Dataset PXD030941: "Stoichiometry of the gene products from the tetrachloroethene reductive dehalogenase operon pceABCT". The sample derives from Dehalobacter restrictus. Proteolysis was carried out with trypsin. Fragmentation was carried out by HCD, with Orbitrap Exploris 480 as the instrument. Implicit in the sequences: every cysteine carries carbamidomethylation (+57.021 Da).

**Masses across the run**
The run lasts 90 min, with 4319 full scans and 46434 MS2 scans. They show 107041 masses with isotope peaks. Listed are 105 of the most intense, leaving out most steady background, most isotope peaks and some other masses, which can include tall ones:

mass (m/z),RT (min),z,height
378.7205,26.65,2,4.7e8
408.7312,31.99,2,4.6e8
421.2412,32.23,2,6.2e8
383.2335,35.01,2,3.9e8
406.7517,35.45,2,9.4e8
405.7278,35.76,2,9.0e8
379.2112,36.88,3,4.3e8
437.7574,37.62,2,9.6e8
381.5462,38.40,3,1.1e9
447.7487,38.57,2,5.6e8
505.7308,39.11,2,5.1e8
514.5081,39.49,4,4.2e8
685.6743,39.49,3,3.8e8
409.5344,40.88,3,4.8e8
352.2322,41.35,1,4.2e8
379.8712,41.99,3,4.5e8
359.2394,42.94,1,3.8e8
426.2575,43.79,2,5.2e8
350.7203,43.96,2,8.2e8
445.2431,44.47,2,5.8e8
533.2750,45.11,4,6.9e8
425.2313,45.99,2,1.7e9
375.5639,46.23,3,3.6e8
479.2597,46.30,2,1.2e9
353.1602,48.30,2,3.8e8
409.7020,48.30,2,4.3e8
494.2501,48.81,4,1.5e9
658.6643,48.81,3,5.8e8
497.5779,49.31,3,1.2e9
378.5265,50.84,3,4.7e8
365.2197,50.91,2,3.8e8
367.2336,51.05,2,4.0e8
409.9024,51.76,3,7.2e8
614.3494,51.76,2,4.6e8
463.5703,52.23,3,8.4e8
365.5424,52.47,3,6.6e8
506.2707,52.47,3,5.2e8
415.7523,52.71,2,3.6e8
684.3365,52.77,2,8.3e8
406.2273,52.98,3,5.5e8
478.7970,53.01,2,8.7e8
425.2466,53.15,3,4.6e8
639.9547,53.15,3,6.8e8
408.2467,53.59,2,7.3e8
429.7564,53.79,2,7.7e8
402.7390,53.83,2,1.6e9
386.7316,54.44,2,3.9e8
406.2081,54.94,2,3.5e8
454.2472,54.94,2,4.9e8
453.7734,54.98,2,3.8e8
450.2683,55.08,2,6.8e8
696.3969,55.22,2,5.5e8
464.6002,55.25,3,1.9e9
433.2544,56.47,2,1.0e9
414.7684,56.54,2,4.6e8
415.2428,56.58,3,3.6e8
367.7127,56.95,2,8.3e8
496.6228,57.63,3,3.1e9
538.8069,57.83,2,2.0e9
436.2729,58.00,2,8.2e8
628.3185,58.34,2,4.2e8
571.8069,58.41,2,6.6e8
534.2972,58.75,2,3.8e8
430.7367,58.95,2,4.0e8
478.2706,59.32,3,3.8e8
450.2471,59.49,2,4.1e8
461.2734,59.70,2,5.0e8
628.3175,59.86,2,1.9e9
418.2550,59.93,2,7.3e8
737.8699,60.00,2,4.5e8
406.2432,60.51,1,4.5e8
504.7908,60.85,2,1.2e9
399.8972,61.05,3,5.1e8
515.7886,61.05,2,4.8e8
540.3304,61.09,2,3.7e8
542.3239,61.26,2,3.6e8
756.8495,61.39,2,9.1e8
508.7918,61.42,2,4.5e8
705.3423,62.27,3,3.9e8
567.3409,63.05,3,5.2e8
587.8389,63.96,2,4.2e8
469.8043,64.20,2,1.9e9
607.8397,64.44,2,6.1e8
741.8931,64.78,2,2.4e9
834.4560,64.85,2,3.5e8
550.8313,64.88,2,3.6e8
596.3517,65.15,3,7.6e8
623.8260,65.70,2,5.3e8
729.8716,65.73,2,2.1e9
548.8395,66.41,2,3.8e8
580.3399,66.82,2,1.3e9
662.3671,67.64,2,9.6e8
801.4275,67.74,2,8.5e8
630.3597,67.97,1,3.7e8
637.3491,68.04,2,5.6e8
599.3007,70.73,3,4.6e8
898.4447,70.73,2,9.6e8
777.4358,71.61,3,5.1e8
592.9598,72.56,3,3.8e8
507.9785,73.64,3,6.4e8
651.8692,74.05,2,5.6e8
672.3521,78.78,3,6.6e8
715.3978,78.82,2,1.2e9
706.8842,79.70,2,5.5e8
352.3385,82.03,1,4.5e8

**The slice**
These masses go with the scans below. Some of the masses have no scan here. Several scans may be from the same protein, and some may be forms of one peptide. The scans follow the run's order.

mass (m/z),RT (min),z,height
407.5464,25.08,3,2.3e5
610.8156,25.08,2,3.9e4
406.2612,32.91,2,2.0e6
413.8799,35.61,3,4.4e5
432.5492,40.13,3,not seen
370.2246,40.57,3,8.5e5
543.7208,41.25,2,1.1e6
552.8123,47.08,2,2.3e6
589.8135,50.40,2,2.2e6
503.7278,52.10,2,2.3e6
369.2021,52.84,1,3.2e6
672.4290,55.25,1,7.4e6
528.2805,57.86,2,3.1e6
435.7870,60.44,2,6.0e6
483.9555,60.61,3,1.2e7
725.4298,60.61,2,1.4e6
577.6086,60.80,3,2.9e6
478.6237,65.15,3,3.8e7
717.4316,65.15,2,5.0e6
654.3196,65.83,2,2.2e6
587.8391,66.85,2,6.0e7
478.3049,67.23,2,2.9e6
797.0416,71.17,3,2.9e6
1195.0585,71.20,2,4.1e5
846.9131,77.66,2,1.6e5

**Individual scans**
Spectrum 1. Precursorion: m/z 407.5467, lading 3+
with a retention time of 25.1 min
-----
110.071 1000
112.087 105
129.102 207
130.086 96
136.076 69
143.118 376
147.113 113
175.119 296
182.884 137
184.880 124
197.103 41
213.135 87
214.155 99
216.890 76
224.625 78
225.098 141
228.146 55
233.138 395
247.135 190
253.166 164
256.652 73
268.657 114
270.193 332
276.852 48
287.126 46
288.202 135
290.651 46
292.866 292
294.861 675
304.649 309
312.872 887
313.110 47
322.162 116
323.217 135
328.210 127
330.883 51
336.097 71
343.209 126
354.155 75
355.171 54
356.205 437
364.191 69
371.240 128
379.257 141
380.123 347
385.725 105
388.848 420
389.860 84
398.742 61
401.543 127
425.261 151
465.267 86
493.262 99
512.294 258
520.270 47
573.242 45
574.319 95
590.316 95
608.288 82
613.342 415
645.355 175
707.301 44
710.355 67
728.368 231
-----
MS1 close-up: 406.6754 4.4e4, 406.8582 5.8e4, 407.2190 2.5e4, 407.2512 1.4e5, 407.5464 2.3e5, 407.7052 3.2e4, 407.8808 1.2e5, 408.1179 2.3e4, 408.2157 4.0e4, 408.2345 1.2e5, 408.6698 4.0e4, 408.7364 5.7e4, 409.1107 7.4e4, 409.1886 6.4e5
Putative peptide: RAQHDTSHIR, probability 99%
From: AAA family ATPase (GQ588_04910, A0A857DGU8)
Interpreted peaks: 110.071 [imm(H)], 112.087 [imm(R-NH3)], 175.119 [y1+], 213.135 [y3++], 228.146 [b2+], 247.135 [b4++], 256.652 [y4++], 270.193 [y2-H2O+], 288.202 [y2+], 304.649 [b5++], 328.210 [a3+], 355.171 [b6++], 356.205 [b3+], 401.543 [precursor-H2O+++], 425.261 [y3+], 465.267 [a4+], 493.262 [b4+], 512.294 [y4+], 608.288 [b5+], 613.342 [y5+], 710.355 [y6-H2O+], 728.368 [y6+]

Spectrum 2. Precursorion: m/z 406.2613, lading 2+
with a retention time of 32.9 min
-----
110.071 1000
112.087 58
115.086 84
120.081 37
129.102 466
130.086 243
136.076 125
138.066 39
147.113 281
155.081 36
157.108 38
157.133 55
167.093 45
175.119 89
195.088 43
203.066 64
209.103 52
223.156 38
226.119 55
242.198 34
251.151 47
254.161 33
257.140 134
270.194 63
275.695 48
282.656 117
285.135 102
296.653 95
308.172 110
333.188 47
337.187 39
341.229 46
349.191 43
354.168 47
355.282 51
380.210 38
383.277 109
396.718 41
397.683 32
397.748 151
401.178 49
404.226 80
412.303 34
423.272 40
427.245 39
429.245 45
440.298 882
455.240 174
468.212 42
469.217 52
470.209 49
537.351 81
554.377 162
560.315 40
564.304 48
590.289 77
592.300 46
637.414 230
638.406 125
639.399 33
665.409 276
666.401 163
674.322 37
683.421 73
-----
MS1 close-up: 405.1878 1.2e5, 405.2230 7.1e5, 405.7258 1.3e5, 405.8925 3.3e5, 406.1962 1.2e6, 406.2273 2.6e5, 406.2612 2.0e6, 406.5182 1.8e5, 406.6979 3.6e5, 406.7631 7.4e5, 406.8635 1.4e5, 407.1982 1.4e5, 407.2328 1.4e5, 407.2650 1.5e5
Putative peptide: RILGPQK, probability 99%
From: AAA family ATPase (GQ588_04910, A0A857DGU8)
Interpreted peaks: 112.087 [imm(R-NH3)], 129.102 [y1-H2O+], 130.086 [y1-NH3+], 147.113 [y1+], 242.198 [a2+], 270.194 [b2+], 355.282 [a3+], 383.277 [b3+], 397.748 [precursor-NH3++], 412.303 [a4+], 423.272 [b4-NH3+], 429.245 [y4+], 440.298 [b4+], 537.351 [b5+], 637.414 [a6+], 665.409 [b6+]

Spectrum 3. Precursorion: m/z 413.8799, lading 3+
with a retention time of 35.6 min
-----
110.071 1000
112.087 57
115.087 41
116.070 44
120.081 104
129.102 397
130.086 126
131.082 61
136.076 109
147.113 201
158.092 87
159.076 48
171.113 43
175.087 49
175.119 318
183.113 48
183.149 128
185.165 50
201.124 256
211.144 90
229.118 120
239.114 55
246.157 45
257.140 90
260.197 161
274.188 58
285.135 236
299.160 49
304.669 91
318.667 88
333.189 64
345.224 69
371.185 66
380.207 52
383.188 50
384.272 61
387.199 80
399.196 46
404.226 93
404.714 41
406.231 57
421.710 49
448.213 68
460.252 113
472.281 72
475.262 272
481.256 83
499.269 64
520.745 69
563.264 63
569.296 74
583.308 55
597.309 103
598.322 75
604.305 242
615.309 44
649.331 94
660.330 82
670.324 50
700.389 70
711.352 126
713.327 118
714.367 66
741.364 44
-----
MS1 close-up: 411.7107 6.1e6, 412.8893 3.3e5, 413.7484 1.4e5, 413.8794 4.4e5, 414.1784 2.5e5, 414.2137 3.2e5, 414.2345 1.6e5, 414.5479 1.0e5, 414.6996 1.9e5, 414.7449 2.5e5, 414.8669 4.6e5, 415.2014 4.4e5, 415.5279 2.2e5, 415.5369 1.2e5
Putative peptide: HFLTHEAASAR, probability 99%
From: CCA tRNA nucleotidyltransferase (GQ588_09345, A0A857DHQ3)
Interpreted peaks: 110.071 [imm(H)], 112.087 [imm(R-NH3)], 120.081 [imm(F)], 131.082 [internal AS-CO], 158.092 [y1-NH3+], 159.076 [internal AS], 175.119 [y1+], 239.114 [internal TH], 246.157 [y2+], 257.140 [a2+], 285.135 [b2+], 318.667 [b5++], 333.189 [y3+], 371.185 [y7++], 380.207 [b3-H2O+], 383.188 [b6++], 387.199 [y4-NH3+], 404.226 [y4+], 421.710 [y8++], 475.262 [y5+], 481.256 [b4-H2O+], 499.269 [b4+], 604.305 [y6+], 741.364 [y7+]

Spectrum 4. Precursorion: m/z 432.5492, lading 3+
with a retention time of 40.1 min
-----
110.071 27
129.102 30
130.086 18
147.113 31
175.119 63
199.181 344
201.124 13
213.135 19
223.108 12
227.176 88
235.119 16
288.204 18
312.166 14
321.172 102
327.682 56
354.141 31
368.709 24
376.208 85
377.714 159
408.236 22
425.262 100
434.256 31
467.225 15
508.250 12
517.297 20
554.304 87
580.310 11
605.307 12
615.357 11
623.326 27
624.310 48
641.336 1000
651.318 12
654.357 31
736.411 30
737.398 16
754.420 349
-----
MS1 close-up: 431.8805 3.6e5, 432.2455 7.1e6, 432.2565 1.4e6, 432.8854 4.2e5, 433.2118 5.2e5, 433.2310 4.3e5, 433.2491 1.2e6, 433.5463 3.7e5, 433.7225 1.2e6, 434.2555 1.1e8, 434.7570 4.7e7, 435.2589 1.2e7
Putative peptide: unknown

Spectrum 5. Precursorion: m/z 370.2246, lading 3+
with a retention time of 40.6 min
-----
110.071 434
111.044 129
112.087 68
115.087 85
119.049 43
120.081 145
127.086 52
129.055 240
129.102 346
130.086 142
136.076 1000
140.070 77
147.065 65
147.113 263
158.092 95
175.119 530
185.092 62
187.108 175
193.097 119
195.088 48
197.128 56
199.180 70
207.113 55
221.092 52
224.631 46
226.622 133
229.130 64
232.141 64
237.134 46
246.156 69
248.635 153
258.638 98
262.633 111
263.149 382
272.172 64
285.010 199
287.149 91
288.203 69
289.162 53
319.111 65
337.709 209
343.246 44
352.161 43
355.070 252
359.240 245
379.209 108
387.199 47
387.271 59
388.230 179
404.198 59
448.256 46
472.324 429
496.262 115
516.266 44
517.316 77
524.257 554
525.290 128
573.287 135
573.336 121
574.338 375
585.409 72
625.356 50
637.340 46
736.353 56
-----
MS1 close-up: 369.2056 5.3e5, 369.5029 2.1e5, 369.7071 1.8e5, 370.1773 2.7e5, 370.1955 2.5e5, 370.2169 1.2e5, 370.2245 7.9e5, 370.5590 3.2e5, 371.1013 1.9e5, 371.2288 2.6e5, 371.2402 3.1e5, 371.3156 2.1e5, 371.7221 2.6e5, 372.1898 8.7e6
Putative peptide: TREHILLAR, probability 99%
Interpreted peaks: 110.071 [imm(H)], 112.087 [imm(R-NH3)], 158.092 [y1-NH3+], 175.119 [y1+], 229.130 [y2-NH3+], 246.156 [y2+], 262.633 [b4++], 359.240 [y3+], 387.199 [b3+], 472.324 [y4+], 496.262 [a4+], 524.257 [b4+], 585.409 [y5+], 637.340 [b5+]

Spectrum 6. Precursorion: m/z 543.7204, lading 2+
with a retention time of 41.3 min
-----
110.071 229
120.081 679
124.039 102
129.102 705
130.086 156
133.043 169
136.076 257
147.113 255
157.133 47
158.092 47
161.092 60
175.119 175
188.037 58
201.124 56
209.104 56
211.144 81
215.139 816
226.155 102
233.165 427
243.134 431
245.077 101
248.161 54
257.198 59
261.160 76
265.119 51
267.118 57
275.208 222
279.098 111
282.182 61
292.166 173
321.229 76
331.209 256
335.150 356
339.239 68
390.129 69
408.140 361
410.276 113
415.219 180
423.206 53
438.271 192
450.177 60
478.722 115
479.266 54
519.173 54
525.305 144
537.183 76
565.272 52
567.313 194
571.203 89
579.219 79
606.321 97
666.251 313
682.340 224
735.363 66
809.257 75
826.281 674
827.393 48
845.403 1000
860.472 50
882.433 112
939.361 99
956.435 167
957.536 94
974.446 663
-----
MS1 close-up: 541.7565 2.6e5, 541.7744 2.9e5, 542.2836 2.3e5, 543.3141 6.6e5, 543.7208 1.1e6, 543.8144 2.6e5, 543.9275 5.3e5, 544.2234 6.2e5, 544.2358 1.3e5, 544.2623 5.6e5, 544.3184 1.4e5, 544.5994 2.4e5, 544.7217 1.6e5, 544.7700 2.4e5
Putative peptide: FLCSEDCR, probability 99%
From: DUF177 domain-containing protein (GQ588_05550, A0A857DI27)
Interpreted peaks: 120.081 [imm(F)], 133.043 [imm(C(cam))], 158.092 [y1-NH3+], 175.119 [y1+], 233.165 [a2+], 261.160 [b2+], 335.150 [y2+], 450.177 [y3+], 579.219 [y4+], 666.251 [y5+], 809.257 [y6-NH3+], 826.281 [y6+], 939.361 [y7+]

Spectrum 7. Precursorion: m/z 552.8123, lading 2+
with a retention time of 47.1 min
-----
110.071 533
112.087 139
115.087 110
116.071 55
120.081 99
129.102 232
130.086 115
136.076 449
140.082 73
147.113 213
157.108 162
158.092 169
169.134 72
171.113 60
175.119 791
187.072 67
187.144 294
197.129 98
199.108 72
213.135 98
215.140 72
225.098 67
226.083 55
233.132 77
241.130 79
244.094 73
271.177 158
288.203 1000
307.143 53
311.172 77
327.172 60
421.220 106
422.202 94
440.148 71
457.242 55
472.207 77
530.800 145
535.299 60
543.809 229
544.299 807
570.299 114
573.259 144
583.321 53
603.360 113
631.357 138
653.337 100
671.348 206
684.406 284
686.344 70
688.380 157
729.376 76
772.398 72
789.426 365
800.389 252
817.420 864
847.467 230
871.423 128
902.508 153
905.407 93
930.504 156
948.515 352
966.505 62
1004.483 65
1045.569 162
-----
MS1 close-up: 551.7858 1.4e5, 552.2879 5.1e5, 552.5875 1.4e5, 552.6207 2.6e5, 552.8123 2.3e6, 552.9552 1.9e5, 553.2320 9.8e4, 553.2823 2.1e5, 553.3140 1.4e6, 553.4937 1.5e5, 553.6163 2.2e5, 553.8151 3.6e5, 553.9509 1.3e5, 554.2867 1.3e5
Putative peptide: RTYPIGELR, probability 99%
From: AAA family ATPase (GQ588_04910, A0A857DGU8)
Interpreted peaks: 112.087 [imm(R-NH3)], 136.076 [imm(Y)], 157.108 [y1-H2O+], 158.092 [y1-NH3+], 171.113 [internal IG], 175.119 [y1+], 187.072 [internal GE], 241.130 [b2-NH3+], 271.177 [y2-NH3+], 288.203 [y2+], 421.220 [b3+], 457.242 [y4-NH3+], 543.809 [precursor-H2O++], 544.299 [precursor-NH3++], 603.360 [a5+], 631.357 [b5+], 671.348 [b6-NH3+], 684.406 [y6+], 688.380 [b6+], 789.426 [a7+], 800.389 [b7-NH3+], 817.420 [b7+], 847.467 [y7+], 902.508 [a8+], 930.504 [b8+], 948.515 [y8+]

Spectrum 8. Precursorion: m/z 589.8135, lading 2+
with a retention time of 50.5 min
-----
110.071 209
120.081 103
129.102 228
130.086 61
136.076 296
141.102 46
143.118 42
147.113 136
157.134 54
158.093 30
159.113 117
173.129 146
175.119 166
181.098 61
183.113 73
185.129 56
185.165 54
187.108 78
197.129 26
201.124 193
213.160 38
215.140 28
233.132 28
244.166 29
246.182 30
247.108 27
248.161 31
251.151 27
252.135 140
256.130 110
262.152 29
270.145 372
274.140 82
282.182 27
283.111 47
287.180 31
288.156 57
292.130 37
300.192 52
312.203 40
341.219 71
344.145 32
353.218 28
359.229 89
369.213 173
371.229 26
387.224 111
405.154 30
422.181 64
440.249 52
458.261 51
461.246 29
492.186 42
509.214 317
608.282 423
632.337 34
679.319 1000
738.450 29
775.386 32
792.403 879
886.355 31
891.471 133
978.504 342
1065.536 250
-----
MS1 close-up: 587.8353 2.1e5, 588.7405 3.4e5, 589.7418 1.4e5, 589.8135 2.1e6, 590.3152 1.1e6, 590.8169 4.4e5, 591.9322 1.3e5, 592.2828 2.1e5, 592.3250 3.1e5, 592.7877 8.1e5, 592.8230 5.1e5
Putative peptide: ISSVIAVSCSR, probability 99%
From: DUF177 domain-containing protein (GQ588_05550, A0A857DI27)
Interpreted peaks: 157.134 [internal IA-CO], 158.093 [y1-NH3+], 159.113 [internal SV-CO], 173.129 [a2+], 175.119 [y1+], 183.113 [b2-H2O+], 185.129 [internal IA], 185.165 [internal VI-CO], 187.108 [internal SV], 201.124 [b2+], 213.160 [internal VI], 256.130 [internal SSV-H2O], 262.152 [y2+], 270.145 [b3-H2O+], 274.140 [internal SSV], 282.182 [internal SVI-H2O], 288.156 [b3+], 300.192 [internal SVI], 359.229 [a4+], 369.213 [b4-H2O+], 371.229 [internal SVIA], 387.224 [b4+], 405.154 [y3-NH3+], 422.181 [y3+], 492.186 [y4-NH3+], 509.214 [y4+], 608.282 [y5+], 679.319 [y6+], 792.403 [y7+], 891.471 [y8+], 978.504 [y9+], 1065.536 [y10+]

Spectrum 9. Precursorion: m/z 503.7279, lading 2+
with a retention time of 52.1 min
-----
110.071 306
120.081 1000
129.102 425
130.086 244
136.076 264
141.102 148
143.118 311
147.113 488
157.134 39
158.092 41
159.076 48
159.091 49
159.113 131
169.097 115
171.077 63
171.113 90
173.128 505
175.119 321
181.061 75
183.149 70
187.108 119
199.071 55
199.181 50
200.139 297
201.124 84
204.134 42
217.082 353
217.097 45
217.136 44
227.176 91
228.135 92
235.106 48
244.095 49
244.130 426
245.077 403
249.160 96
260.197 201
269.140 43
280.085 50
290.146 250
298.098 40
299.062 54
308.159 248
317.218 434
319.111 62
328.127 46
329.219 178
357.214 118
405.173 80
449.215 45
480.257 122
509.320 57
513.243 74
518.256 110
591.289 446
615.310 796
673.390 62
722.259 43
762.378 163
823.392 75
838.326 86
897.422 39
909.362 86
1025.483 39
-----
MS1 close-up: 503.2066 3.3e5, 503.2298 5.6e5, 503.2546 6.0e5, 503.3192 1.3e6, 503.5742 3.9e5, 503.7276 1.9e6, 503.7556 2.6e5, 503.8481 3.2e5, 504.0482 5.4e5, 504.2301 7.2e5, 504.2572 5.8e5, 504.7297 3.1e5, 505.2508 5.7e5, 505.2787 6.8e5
Putative peptide: DEFPIDDR, probability 99%
From: DUF177 domain-containing protein (GQ588_05550, A0A857DI27)
Interpreted peaks: 120.081 [imm(F)], 158.092 [y1-NH3+], 175.119 [y1+], 217.082 [a2+], 245.077 [b2+], 290.146 [y2+], 308.159 [y5++], 405.173 [y3+], 518.256 [y4+], 615.310 [y5+], 762.378 [y6+]

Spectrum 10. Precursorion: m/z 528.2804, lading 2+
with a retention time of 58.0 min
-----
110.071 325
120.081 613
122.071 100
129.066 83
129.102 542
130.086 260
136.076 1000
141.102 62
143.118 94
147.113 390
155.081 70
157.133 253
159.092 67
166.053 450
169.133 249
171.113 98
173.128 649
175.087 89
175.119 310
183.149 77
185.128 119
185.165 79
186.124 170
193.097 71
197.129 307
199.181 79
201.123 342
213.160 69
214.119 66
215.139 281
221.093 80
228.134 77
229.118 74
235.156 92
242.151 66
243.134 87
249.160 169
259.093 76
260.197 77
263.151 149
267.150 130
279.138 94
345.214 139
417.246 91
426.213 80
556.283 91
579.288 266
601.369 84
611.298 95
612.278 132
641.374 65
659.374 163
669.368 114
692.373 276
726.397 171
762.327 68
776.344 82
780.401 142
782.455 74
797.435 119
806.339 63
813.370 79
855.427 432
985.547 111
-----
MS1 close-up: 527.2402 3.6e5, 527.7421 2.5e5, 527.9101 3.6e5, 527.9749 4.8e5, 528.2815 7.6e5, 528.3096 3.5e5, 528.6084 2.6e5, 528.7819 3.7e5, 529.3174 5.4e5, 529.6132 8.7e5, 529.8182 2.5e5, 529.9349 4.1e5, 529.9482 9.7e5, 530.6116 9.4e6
Putative peptide: SLYIEQFR, probability 70%
From: AAA family ATPase (GQ588_04910, A0A857DGU8), if the peptide is right
Interpreted peaks: 120.081 [imm(F)], 136.076 [imm(Y)], 173.128 [a2+], 175.119 [y1+], 201.123 [b2+], 579.288 [y4+], 692.373 [y5+]
Likely co-fragmented peptide: GVNREILAQALAQAK, charge 3, m/z 527.97; its peaks: 147.113 [y1+], 417.246 [y4+], 556.283 [b5+], 601.369 [y6+], 669.368 [b6+], 782.455 [b7+]

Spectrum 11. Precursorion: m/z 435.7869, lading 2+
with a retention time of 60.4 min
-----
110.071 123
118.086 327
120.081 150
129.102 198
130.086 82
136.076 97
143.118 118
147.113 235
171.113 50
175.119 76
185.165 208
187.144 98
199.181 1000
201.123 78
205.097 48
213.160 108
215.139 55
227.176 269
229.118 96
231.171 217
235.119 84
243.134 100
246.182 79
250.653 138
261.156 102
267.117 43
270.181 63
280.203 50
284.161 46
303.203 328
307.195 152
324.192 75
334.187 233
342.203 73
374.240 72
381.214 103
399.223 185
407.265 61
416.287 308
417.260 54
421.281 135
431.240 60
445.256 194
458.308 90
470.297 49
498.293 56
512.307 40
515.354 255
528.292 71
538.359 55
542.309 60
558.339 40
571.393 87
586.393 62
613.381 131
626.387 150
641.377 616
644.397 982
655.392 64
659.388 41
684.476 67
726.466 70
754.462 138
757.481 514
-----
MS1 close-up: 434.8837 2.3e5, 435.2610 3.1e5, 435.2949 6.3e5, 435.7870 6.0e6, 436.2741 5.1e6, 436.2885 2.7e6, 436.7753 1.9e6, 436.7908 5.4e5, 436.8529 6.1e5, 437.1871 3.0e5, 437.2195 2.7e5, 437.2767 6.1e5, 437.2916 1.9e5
Putative peptide: LLEVLGVK, probability 99%
From: aminodeoxychorismate synthase (pabB, A0A857DGK1)
Interpreted peaks: 129.102 [y1-H2O+], 130.086 [y1-NH3+], 143.118 [internal LG-CO], 147.113 [y1+], 171.113 [internal LG], 185.165 [internal VL-CO], 199.181 [a2+], 201.123 [internal EV-CO], 213.160 [internal VL], 215.139 [internal LE-CO], 227.176 [b2+], 229.118 [internal EV], 243.134 [internal LE], 246.182 [y2+], 270.181 [internal VLG], 303.203 [y3+], 324.192 [internal LEV-H2O], 342.203 [internal LEV], 399.223 [internal EVLG], 416.287 [y4+], 515.354 [y5+], 626.387 [y6-H2O+], 644.397 [y6+], 757.481 [y7+]

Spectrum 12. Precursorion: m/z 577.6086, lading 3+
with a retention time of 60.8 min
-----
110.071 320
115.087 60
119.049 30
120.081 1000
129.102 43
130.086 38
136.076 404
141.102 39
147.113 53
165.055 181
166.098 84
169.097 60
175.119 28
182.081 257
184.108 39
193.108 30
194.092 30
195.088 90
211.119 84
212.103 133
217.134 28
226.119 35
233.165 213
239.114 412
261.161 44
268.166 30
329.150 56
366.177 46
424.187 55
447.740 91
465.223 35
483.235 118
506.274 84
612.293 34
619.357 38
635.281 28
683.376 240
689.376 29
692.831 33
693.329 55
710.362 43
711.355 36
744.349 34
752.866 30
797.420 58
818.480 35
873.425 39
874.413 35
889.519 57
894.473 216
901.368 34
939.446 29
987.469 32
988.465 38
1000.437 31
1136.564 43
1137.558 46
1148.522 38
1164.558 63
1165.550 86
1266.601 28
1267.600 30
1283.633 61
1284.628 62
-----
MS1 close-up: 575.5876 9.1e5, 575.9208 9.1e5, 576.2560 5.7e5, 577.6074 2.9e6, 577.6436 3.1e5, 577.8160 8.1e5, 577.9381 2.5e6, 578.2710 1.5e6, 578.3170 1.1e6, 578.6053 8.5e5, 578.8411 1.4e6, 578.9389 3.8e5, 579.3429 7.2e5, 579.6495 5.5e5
Putative peptide: HTPFFNNYRPQFY, probability 99%
Interpreted peaks: 110.071 [imm(H)], 120.081 [imm(F)], 136.076 [imm(Y)], 182.081 [y1+], 211.119 [a2+], 226.119 [internal PQ], 239.114 [b2+], 329.150 [y2+], 465.223 [b4-H2O+], 483.235 [b4+], 612.293 [b5-H2O+], 692.831 [b11-H2O++], 693.329 [y5-NH3+], 710.362 [y5+], 744.349 [b6+], 873.425 [y6+], 987.469 [y7+], 988.465 [y7+ M+1]

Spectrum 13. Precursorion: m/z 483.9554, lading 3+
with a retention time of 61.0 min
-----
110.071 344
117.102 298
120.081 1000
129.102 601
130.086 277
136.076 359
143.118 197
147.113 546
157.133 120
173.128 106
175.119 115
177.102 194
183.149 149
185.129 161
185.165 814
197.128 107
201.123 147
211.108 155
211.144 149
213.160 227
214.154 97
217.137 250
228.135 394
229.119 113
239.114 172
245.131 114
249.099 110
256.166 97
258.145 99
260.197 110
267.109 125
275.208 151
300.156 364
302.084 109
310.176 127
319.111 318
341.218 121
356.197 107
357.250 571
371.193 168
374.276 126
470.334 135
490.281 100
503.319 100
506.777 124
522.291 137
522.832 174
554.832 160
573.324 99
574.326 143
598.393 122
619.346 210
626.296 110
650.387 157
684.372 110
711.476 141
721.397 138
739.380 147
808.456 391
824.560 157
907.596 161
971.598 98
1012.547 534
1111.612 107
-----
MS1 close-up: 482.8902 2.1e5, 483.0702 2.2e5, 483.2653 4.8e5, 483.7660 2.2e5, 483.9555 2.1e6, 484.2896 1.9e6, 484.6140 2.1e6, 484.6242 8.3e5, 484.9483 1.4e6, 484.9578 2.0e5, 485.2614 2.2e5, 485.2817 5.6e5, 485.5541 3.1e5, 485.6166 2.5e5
Putative peptide: IVEHM[Oxidation]LLQLPLK, probability 99%
From: DUF177 domain-containing protein (GQ588_05550, A0A857DI27)
Interpreted peaks: 110.071 [imm(H)], 129.102 [y1-H2O+], 130.086 [y1-NH3+], 147.113 [y1+], 185.165 [a2+], 213.160 [b2+], 260.197 [y2+], 357.250 [y3+], 470.334 [y4+], 522.832 [y9-CH4SO++], 554.832 [y9++], 598.393 [y5+], 619.346 [y10++], 626.296 [b5+], 711.476 [y6+], 739.380 [b6+], 824.560 [y7+], 907.596 [y8-CH4SO+], 971.598 [y8+]

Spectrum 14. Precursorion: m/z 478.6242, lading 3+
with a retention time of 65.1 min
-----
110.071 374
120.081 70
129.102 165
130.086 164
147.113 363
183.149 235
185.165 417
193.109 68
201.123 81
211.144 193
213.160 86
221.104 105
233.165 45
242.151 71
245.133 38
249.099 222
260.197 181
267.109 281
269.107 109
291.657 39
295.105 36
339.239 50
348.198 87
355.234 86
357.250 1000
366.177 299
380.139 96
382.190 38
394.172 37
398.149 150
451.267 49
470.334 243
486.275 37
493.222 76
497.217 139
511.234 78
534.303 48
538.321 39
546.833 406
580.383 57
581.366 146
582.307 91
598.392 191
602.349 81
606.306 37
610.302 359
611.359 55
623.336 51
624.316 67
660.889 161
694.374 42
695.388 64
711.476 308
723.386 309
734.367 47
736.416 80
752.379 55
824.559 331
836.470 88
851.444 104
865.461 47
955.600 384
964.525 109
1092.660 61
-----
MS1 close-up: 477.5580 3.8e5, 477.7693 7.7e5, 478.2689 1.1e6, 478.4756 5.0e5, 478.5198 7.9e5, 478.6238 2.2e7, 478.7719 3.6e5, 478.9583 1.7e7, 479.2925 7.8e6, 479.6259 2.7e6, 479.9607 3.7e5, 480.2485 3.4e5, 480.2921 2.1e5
Compared with scan 13, the neutral mass is about 15.99 Da lighter. Recurring here: that scan's b2+, y1+, y2+, y3+, y4+, y5+, y6+ and y7+. Moved by the same mass, divided by the ion's charge: scan 13's b5+ to 610.302, b6+ to 723.386, y8+ to 955.600, y9++ to 546.833, y10++ to 611.359.
Putative peptide: IVEHMLLQLPLK, probability 99%
From: DUF177 domain-containing protein (GQ588_05550, A0A857DI27)
Interpreted peaks: 110.071 [imm(H)], 129.102 [y1-H2O+], 130.086 [y1-NH3+], 147.113 [y1+], 183.149 [internal LP-CO], 185.165 [a2+], 211.144 [internal LP], 213.160 [b2+], 242.151 [internal LQ], 245.133 [internal ML], 249.099 [internal EH-H2O], 260.197 [y2+], 267.109 [internal EH], 269.107 [internal HM], 339.239 [y3-H2O+], 355.234 [internal LLQ], 357.250 [y3+], 366.177 [internal VEH], 380.139 [internal EHM-H2O], 382.190 [internal HML], 398.149 [internal EHM], 470.334 [y4+], 486.275 [internal MLLQ], 497.217 [internal VEHM], 511.234 [internal EHML], 538.321 [y9-NH3++], 546.833 [y9++], 581.366 [y5-NH3+], 582.307 [a5+], 598.392 [y5+], 602.349 [y10-H2O++], 610.302 [b5+], 611.359 [y10++], 660.889 [y11++], 695.388 [a6+], 711.476 [y6+], 723.386 [b6+], 824.559 [y7+], 836.470 [b7+], 955.600 [y8+], 964.525 [b8+], 1092.660 [y9+]

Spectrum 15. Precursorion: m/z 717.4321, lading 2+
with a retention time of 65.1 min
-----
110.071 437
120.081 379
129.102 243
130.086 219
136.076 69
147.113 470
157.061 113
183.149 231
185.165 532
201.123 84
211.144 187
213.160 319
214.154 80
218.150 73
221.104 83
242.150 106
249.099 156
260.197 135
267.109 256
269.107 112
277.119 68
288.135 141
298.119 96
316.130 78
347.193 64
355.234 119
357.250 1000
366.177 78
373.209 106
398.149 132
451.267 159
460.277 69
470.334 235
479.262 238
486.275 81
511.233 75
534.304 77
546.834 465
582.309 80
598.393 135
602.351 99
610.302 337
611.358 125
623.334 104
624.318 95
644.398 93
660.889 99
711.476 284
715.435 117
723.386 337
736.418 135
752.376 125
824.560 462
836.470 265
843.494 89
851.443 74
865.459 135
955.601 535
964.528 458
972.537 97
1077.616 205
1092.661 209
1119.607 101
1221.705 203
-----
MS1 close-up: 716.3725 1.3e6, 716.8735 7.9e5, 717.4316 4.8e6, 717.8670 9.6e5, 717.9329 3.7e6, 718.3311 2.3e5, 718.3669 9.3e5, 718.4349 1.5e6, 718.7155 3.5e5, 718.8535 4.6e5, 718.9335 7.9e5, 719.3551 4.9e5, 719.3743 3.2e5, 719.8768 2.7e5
The same neutral mass as scan 14, in a different charge state and at about the same time. Shared peaks include that scan's y5+, y6+, y7+, y8+, y9+, y9++, y10++ and y11++.
Putative peptide: IVEHMLLQLPLK, probability 99%
From: DUF177 domain-containing protein (GQ588_05550, A0A857DI27)
Interpreted peaks: 110.071 [imm(H)], 129.102 [y1-H2O+], 130.086 [y1-NH3+], 147.113 [y1+], 183.149 [internal LP-CO], 185.165 [a2+], 211.144 [internal LP], 213.160 [b2+], 214.154 [internal LQ-CO], 242.150 [internal LQ], 249.099 [internal EH-H2O], 260.197 [y2+], 267.109 [internal EH], 269.107 [internal HM], 355.234 [internal LLQ], 357.250 [y3+], 366.177 [internal VEH], 398.149 [internal EHM], 451.267 [a4+], 470.334 [y4+], 479.262 [b4+], 486.275 [internal MLLQ], 511.233 [internal EHML], 546.834 [y9++], 582.309 [a5+], 598.393 [y5+], 602.351 [y10-H2O++], 610.302 [b5+], 611.358 [y10++], 660.889 [y11++], 711.476 [y6+], 723.386 [b6+], 824.560 [y7+], 836.470 [b7+], 955.601 [y8+], 964.528 [b8+], 1077.616 [b9+], 1092.661 [y9+], 1221.705 [y10+]

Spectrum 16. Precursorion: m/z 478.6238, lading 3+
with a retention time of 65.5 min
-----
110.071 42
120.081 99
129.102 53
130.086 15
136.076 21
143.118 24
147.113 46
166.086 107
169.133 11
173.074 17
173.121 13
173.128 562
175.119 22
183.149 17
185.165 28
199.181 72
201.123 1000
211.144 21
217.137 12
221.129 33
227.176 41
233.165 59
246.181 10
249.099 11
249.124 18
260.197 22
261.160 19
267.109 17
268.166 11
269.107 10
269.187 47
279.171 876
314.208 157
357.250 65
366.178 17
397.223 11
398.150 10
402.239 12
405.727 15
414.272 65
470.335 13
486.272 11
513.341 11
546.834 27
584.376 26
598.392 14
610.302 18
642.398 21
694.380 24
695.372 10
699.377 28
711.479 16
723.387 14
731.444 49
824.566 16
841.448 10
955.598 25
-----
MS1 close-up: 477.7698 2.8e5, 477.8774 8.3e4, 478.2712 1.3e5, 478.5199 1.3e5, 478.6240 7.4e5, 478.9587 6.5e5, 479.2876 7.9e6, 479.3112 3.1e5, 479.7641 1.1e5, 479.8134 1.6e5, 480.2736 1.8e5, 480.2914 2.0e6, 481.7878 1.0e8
The same neutral mass as scan 15, at another charge and at about the same time. Recurring here: scan 15's y2+, y3+, y4+, y5+, y6+, y7+, y8+ and y9++.
Putative peptide: IVEHMLLQLPLK, probability 90%
From: DUF177 domain-containing protein (GQ588_05550, A0A857DI27)
Interpreted peaks: 110.071 [imm(H)], 129.102 [y1-H2O+], 130.086 [y1-NH3+], 147.113 [y1+], 185.165 [a2+], 260.197 [y2+], 314.208 [a3+], 357.250 [y3+], 470.335 [y4+], 546.834 [y9++], 598.392 [y5+], 610.302 [b5+], 711.479 [y6+], 723.387 [b6+], 824.566 [y7+], 955.598 [y8+]

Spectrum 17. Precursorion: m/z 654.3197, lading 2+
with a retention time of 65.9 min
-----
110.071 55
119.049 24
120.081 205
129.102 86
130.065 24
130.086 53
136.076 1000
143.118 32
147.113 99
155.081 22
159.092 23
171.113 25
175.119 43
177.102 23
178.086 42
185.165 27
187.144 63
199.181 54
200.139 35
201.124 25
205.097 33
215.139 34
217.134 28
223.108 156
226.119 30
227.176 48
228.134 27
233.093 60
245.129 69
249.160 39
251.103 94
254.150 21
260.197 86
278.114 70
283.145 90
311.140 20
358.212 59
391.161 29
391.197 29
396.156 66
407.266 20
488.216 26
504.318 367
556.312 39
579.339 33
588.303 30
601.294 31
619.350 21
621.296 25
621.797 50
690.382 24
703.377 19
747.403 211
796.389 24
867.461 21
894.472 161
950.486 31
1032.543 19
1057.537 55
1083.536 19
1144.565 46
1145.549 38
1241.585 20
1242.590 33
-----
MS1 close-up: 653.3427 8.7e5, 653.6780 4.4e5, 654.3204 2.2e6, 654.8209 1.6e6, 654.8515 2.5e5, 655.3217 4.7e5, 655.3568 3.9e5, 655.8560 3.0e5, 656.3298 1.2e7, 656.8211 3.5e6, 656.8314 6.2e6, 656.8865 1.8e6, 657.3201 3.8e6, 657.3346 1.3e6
Putative peptide: YSYFGADPFLK, probability 99%
From: aminodeoxychorismate synthase (pabB, A0A857DGK1)
Interpreted peaks: 120.081 [imm(F)], 129.102 [y1-H2O+], 130.086 [y1-NH3+], 136.076 [imm(Y)], 147.113 [y1+], 177.102 [internal FG-CO], 205.097 [internal FG], 217.134 [internal PF-CO], 223.108 [a2+], 233.093 [b2-H2O+], 245.129 [internal PF], 251.103 [b2+], 260.197 [y2+], 283.145 [internal YF-CO], 311.140 [internal YF], 358.212 [internal PFL], 391.161 [internal FGAD], 396.156 [b3-H2O+], 407.266 [y3+], 504.318 [y4+], 619.350 [y5+], 690.382 [y6+], 747.403 [y7+], 894.472 [y8+], 1057.537 [y9+], 1144.565 [y10+]
Likely co-fragmented peptide: YNLLLVPGSGFGCPGHIR, charge 3, m/z 653.01; its peaks: 175.119 [y1+], 278.114 [b2+], 391.197 [b3+], 579.339 [y5+], 796.389 [y7+], 1241.585 [y12+]

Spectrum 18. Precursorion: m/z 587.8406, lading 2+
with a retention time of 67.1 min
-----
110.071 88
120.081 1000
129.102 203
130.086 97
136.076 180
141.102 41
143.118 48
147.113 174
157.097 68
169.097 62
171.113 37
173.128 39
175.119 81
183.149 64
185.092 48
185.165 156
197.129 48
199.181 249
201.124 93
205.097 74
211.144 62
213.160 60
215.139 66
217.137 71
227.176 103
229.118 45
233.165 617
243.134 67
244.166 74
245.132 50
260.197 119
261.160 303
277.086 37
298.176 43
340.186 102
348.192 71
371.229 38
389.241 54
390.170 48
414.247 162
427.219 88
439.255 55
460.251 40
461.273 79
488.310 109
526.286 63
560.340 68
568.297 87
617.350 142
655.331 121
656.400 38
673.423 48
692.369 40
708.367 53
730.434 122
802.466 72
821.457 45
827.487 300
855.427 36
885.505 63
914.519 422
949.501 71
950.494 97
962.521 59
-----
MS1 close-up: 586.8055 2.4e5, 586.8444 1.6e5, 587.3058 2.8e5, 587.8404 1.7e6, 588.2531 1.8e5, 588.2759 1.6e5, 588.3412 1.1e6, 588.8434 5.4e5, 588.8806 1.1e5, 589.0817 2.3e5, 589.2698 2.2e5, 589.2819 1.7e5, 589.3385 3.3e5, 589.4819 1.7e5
Putative peptide: FLSPLEVELK, probability 99%
From: DUF177 domain-containing protein (GQ588_05550, A0A857DI27)
Interpreted peaks: 120.081 [imm(F)], 129.102 [y1-H2O+], 130.086 [y1-NH3+], 147.113 [y1+], 157.097 [internal SP-CO], 173.128 [internal LS-CO], 183.149 [internal PL-CO], 185.092 [internal SP], 201.124 [internal LS], 211.144 [internal PL], 215.139 [internal LE-CO], 229.118 [internal EV], 233.165 [a2+], 243.134 [internal LE], 260.197 [y2+], 261.160 [b2+], 298.176 [internal LSP], 340.186 [internal PLE], 348.192 [b3+], 371.229 [y3-H2O+], 389.241 [y3+], 414.247 [y7++], 427.219 [internal SPLE], 439.255 [internal PLEV], 488.310 [y4+], 568.297 [internal PLEVE], 617.350 [y5+], 730.434 [y6+], 827.487 [y7+], 914.519 [y8+]

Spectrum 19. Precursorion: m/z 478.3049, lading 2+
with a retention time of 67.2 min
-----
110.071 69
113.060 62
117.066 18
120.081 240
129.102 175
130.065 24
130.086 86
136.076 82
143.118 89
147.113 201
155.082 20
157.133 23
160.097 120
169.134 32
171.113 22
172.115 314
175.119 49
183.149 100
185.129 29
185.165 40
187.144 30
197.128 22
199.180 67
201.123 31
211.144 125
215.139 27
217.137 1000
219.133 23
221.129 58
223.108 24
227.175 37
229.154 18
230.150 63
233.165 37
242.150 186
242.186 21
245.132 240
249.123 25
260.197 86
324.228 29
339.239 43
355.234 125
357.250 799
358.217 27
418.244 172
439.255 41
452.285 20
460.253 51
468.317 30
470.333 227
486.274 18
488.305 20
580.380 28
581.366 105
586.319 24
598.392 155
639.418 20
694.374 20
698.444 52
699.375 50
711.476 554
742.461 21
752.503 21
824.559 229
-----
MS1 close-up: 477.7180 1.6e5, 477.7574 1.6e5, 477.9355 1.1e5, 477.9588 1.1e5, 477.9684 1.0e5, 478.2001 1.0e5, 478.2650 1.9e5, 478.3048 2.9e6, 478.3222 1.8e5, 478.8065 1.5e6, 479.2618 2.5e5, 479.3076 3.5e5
Against scan 16, the neutral mass is about 478.25 Da lighter. The peaks in common include that scan's y1+, y2+, y3+, y4+, y5+, y6+ and y7+. Shifted by that mass: scan 16's b6+ to 245.132 (b2+ here).
Putative peptide: MLLQLPLK, probability 99%
From: DUF177 domain-containing protein (GQ588_05550, A0A857DI27)
Interpreted peaks: 129.102 [y1-H2O+], 130.086 [y1-NH3+], 147.113 [y1+], 183.149 [internal LP-CO], 199.180 [internal LL-CO], 211.144 [internal LP], 217.137 [a2+], 227.175 [internal LL], 242.150 [internal LQ], 242.186 [y2-H2O+], 245.132 [b2+], 260.197 [y2+], 324.228 [internal LPL], 339.239 [y3-H2O+], 355.234 [internal LLQ], 357.250 [y3+], 358.217 [b3+], 452.285 [internal LQLP], 468.317 [internal LLQL], 470.333 [y4+], 486.274 [b4+], 581.366 [y5-NH3+], 598.392 [y5+], 711.476 [y6+], 824.559 [y7+]

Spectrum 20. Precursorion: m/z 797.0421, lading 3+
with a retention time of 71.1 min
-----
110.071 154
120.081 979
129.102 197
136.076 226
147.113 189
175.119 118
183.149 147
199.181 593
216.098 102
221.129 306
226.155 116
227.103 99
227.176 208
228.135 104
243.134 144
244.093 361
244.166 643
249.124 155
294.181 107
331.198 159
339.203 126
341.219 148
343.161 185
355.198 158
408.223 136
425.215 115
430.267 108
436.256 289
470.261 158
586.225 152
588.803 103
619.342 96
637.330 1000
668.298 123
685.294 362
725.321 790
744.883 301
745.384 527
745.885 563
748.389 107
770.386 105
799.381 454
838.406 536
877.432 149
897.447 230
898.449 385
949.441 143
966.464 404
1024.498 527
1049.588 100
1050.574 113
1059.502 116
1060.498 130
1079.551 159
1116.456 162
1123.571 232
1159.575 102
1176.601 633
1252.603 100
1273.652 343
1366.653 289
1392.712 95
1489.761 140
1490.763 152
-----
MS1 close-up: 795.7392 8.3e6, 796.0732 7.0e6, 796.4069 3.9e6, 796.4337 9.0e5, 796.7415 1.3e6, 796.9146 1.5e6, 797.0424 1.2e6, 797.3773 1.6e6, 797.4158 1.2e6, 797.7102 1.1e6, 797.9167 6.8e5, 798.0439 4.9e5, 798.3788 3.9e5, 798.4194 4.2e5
Putative peptide: TFSFNEENFPPLQLGNESYR, probability 99%
From: DUF177 domain-containing protein (GQ588_05550, A0A857DI27)
Interpreted peaks: 120.081 [imm(F)], 136.076 [imm(Y)], 175.119 [y1+], 221.129 [a2+], 249.124 [b2+], 339.203 [internal PLQ], 425.215 [y3+], 436.256 [internal PPLQ], 588.803 [y10++], 637.330 [y11++], 668.298 [y5+], 725.321 [y6+], 838.406 [y7+], 949.441 [y8-NH3+], 966.464 [y8+], 1079.551 [y9+], 1116.456 [b9+], 1159.575 [y10-NH3+], 1176.601 [y10+], 1273.652 [y11+]
Likely co-fragmented peptide: IINEVFEEFVEPK, charge 2, m/z 796.91; its peaks: 147.113 [y1+], 227.176 [b2+], 244.166 [y2+], 341.219 [b3+], 470.261 [b4+], 619.342 [y5+], 748.389 [y6+], 877.432 [y7+], 1024.498 [y8+], 1123.571 [y9+], 1252.603 [y10+], 1366.653 [y11+]

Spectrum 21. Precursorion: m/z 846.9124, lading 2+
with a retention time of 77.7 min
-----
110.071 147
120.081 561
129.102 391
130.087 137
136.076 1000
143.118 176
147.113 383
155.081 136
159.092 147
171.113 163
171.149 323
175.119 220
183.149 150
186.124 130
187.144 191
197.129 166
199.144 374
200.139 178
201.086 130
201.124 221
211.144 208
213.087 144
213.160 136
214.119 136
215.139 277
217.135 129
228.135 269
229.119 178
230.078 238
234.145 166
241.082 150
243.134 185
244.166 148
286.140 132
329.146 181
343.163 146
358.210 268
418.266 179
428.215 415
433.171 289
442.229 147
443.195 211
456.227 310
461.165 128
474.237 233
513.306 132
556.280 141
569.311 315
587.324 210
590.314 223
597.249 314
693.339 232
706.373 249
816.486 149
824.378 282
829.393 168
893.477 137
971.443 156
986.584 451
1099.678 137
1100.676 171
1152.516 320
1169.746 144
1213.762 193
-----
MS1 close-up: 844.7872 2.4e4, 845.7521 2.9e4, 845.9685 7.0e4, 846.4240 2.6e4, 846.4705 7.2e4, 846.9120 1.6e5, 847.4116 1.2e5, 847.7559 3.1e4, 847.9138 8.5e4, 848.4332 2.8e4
Putative peptide: not identified

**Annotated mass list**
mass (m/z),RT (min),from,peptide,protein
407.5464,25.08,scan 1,RAQHDTSHIR,AAA family ATPase (A0A857DGU8)
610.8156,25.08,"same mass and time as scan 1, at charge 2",RAQHDTSHIR,AAA family ATPase (A0A857DGU8)
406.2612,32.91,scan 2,RILGPQK,AAA family ATPase (A0A857DGU8)
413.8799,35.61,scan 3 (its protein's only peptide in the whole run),HFLTHEAASAR,CCA tRNA nucleotidyltransferase (A0A857DHQ3) (rests on one peptide)
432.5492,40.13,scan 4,unlabelled,-
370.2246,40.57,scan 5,TREHILLAR,-
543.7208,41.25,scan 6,FLCSEDCR,DUF177 domain-containing protein (A0A857DI27)
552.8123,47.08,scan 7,RTYPIGELR,AAA family ATPase (A0A857DGU8)
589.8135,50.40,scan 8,ISSVIAVSCSR,DUF177 domain-containing protein (A0A857DI27)
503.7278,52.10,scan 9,DEFPIDDR,DUF177 domain-containing protein (A0A857DI27)
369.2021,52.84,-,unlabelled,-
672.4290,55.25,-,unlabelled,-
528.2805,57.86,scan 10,SLYIEQFR (uncertain),"AAA family ATPase (A0A857DGU8), if the peptide is right"
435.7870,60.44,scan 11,LLEVLGVK,pabB
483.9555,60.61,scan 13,IVEHM[Oxidation]LLQLPLK,DUF177 domain-containing protein (A0A857DI27)
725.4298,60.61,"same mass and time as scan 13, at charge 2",IVEHM[Oxidation]LLQLPLK,DUF177 domain-containing protein (A0A857DI27)
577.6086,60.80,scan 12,HTPFFNNYRPQFY,-
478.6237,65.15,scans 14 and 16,IVEHMLLQLPLK,DUF177 domain-containing protein (A0A857DI27)
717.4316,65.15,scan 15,IVEHMLLQLPLK,DUF177 domain-containing protein (A0A857DI27)
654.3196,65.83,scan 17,YSYFGADPFLK,pabB
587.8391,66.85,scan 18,FLSPLEVELK,DUF177 domain-containing protein (A0A857DI27)
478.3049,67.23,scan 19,MLLQLPLK,DUF177 domain-containing protein (A0A857DI27)
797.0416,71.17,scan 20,TFSFNEENFPPLQLGNESYR,DUF177 domain-containing protein (A0A857DI27)
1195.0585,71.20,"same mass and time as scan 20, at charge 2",TFSFNEENFPPLQLGNESYR,DUF177 domain-containing protein (A0A857DI27)
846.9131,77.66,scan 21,unlabelled,-

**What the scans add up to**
- Scans 1, 2 and 7: 3 peptides of AAA family ATPase (GQ588_04910, A0A857DGU8). These scans cover residues 103-112, 137-145 and 346-352 of its 508 residues. Scan 10 may belong here too.
- Scans 6, 8, 9, 13, 14, 15, 16, 18, 19 and 20: 7 peptides of DUF177 domain-containing protein (GQ588_05550, A0A857DI27). These scans cover residues 17-46, 60-70 and 107-134 of its 170 residues.
- Scans 11 and 17: 2 peptides of aminodeoxychorismate synthase (pabB, A0A857DGK1). These scans cover residues 288-298 and 723-730 of its 737 residues.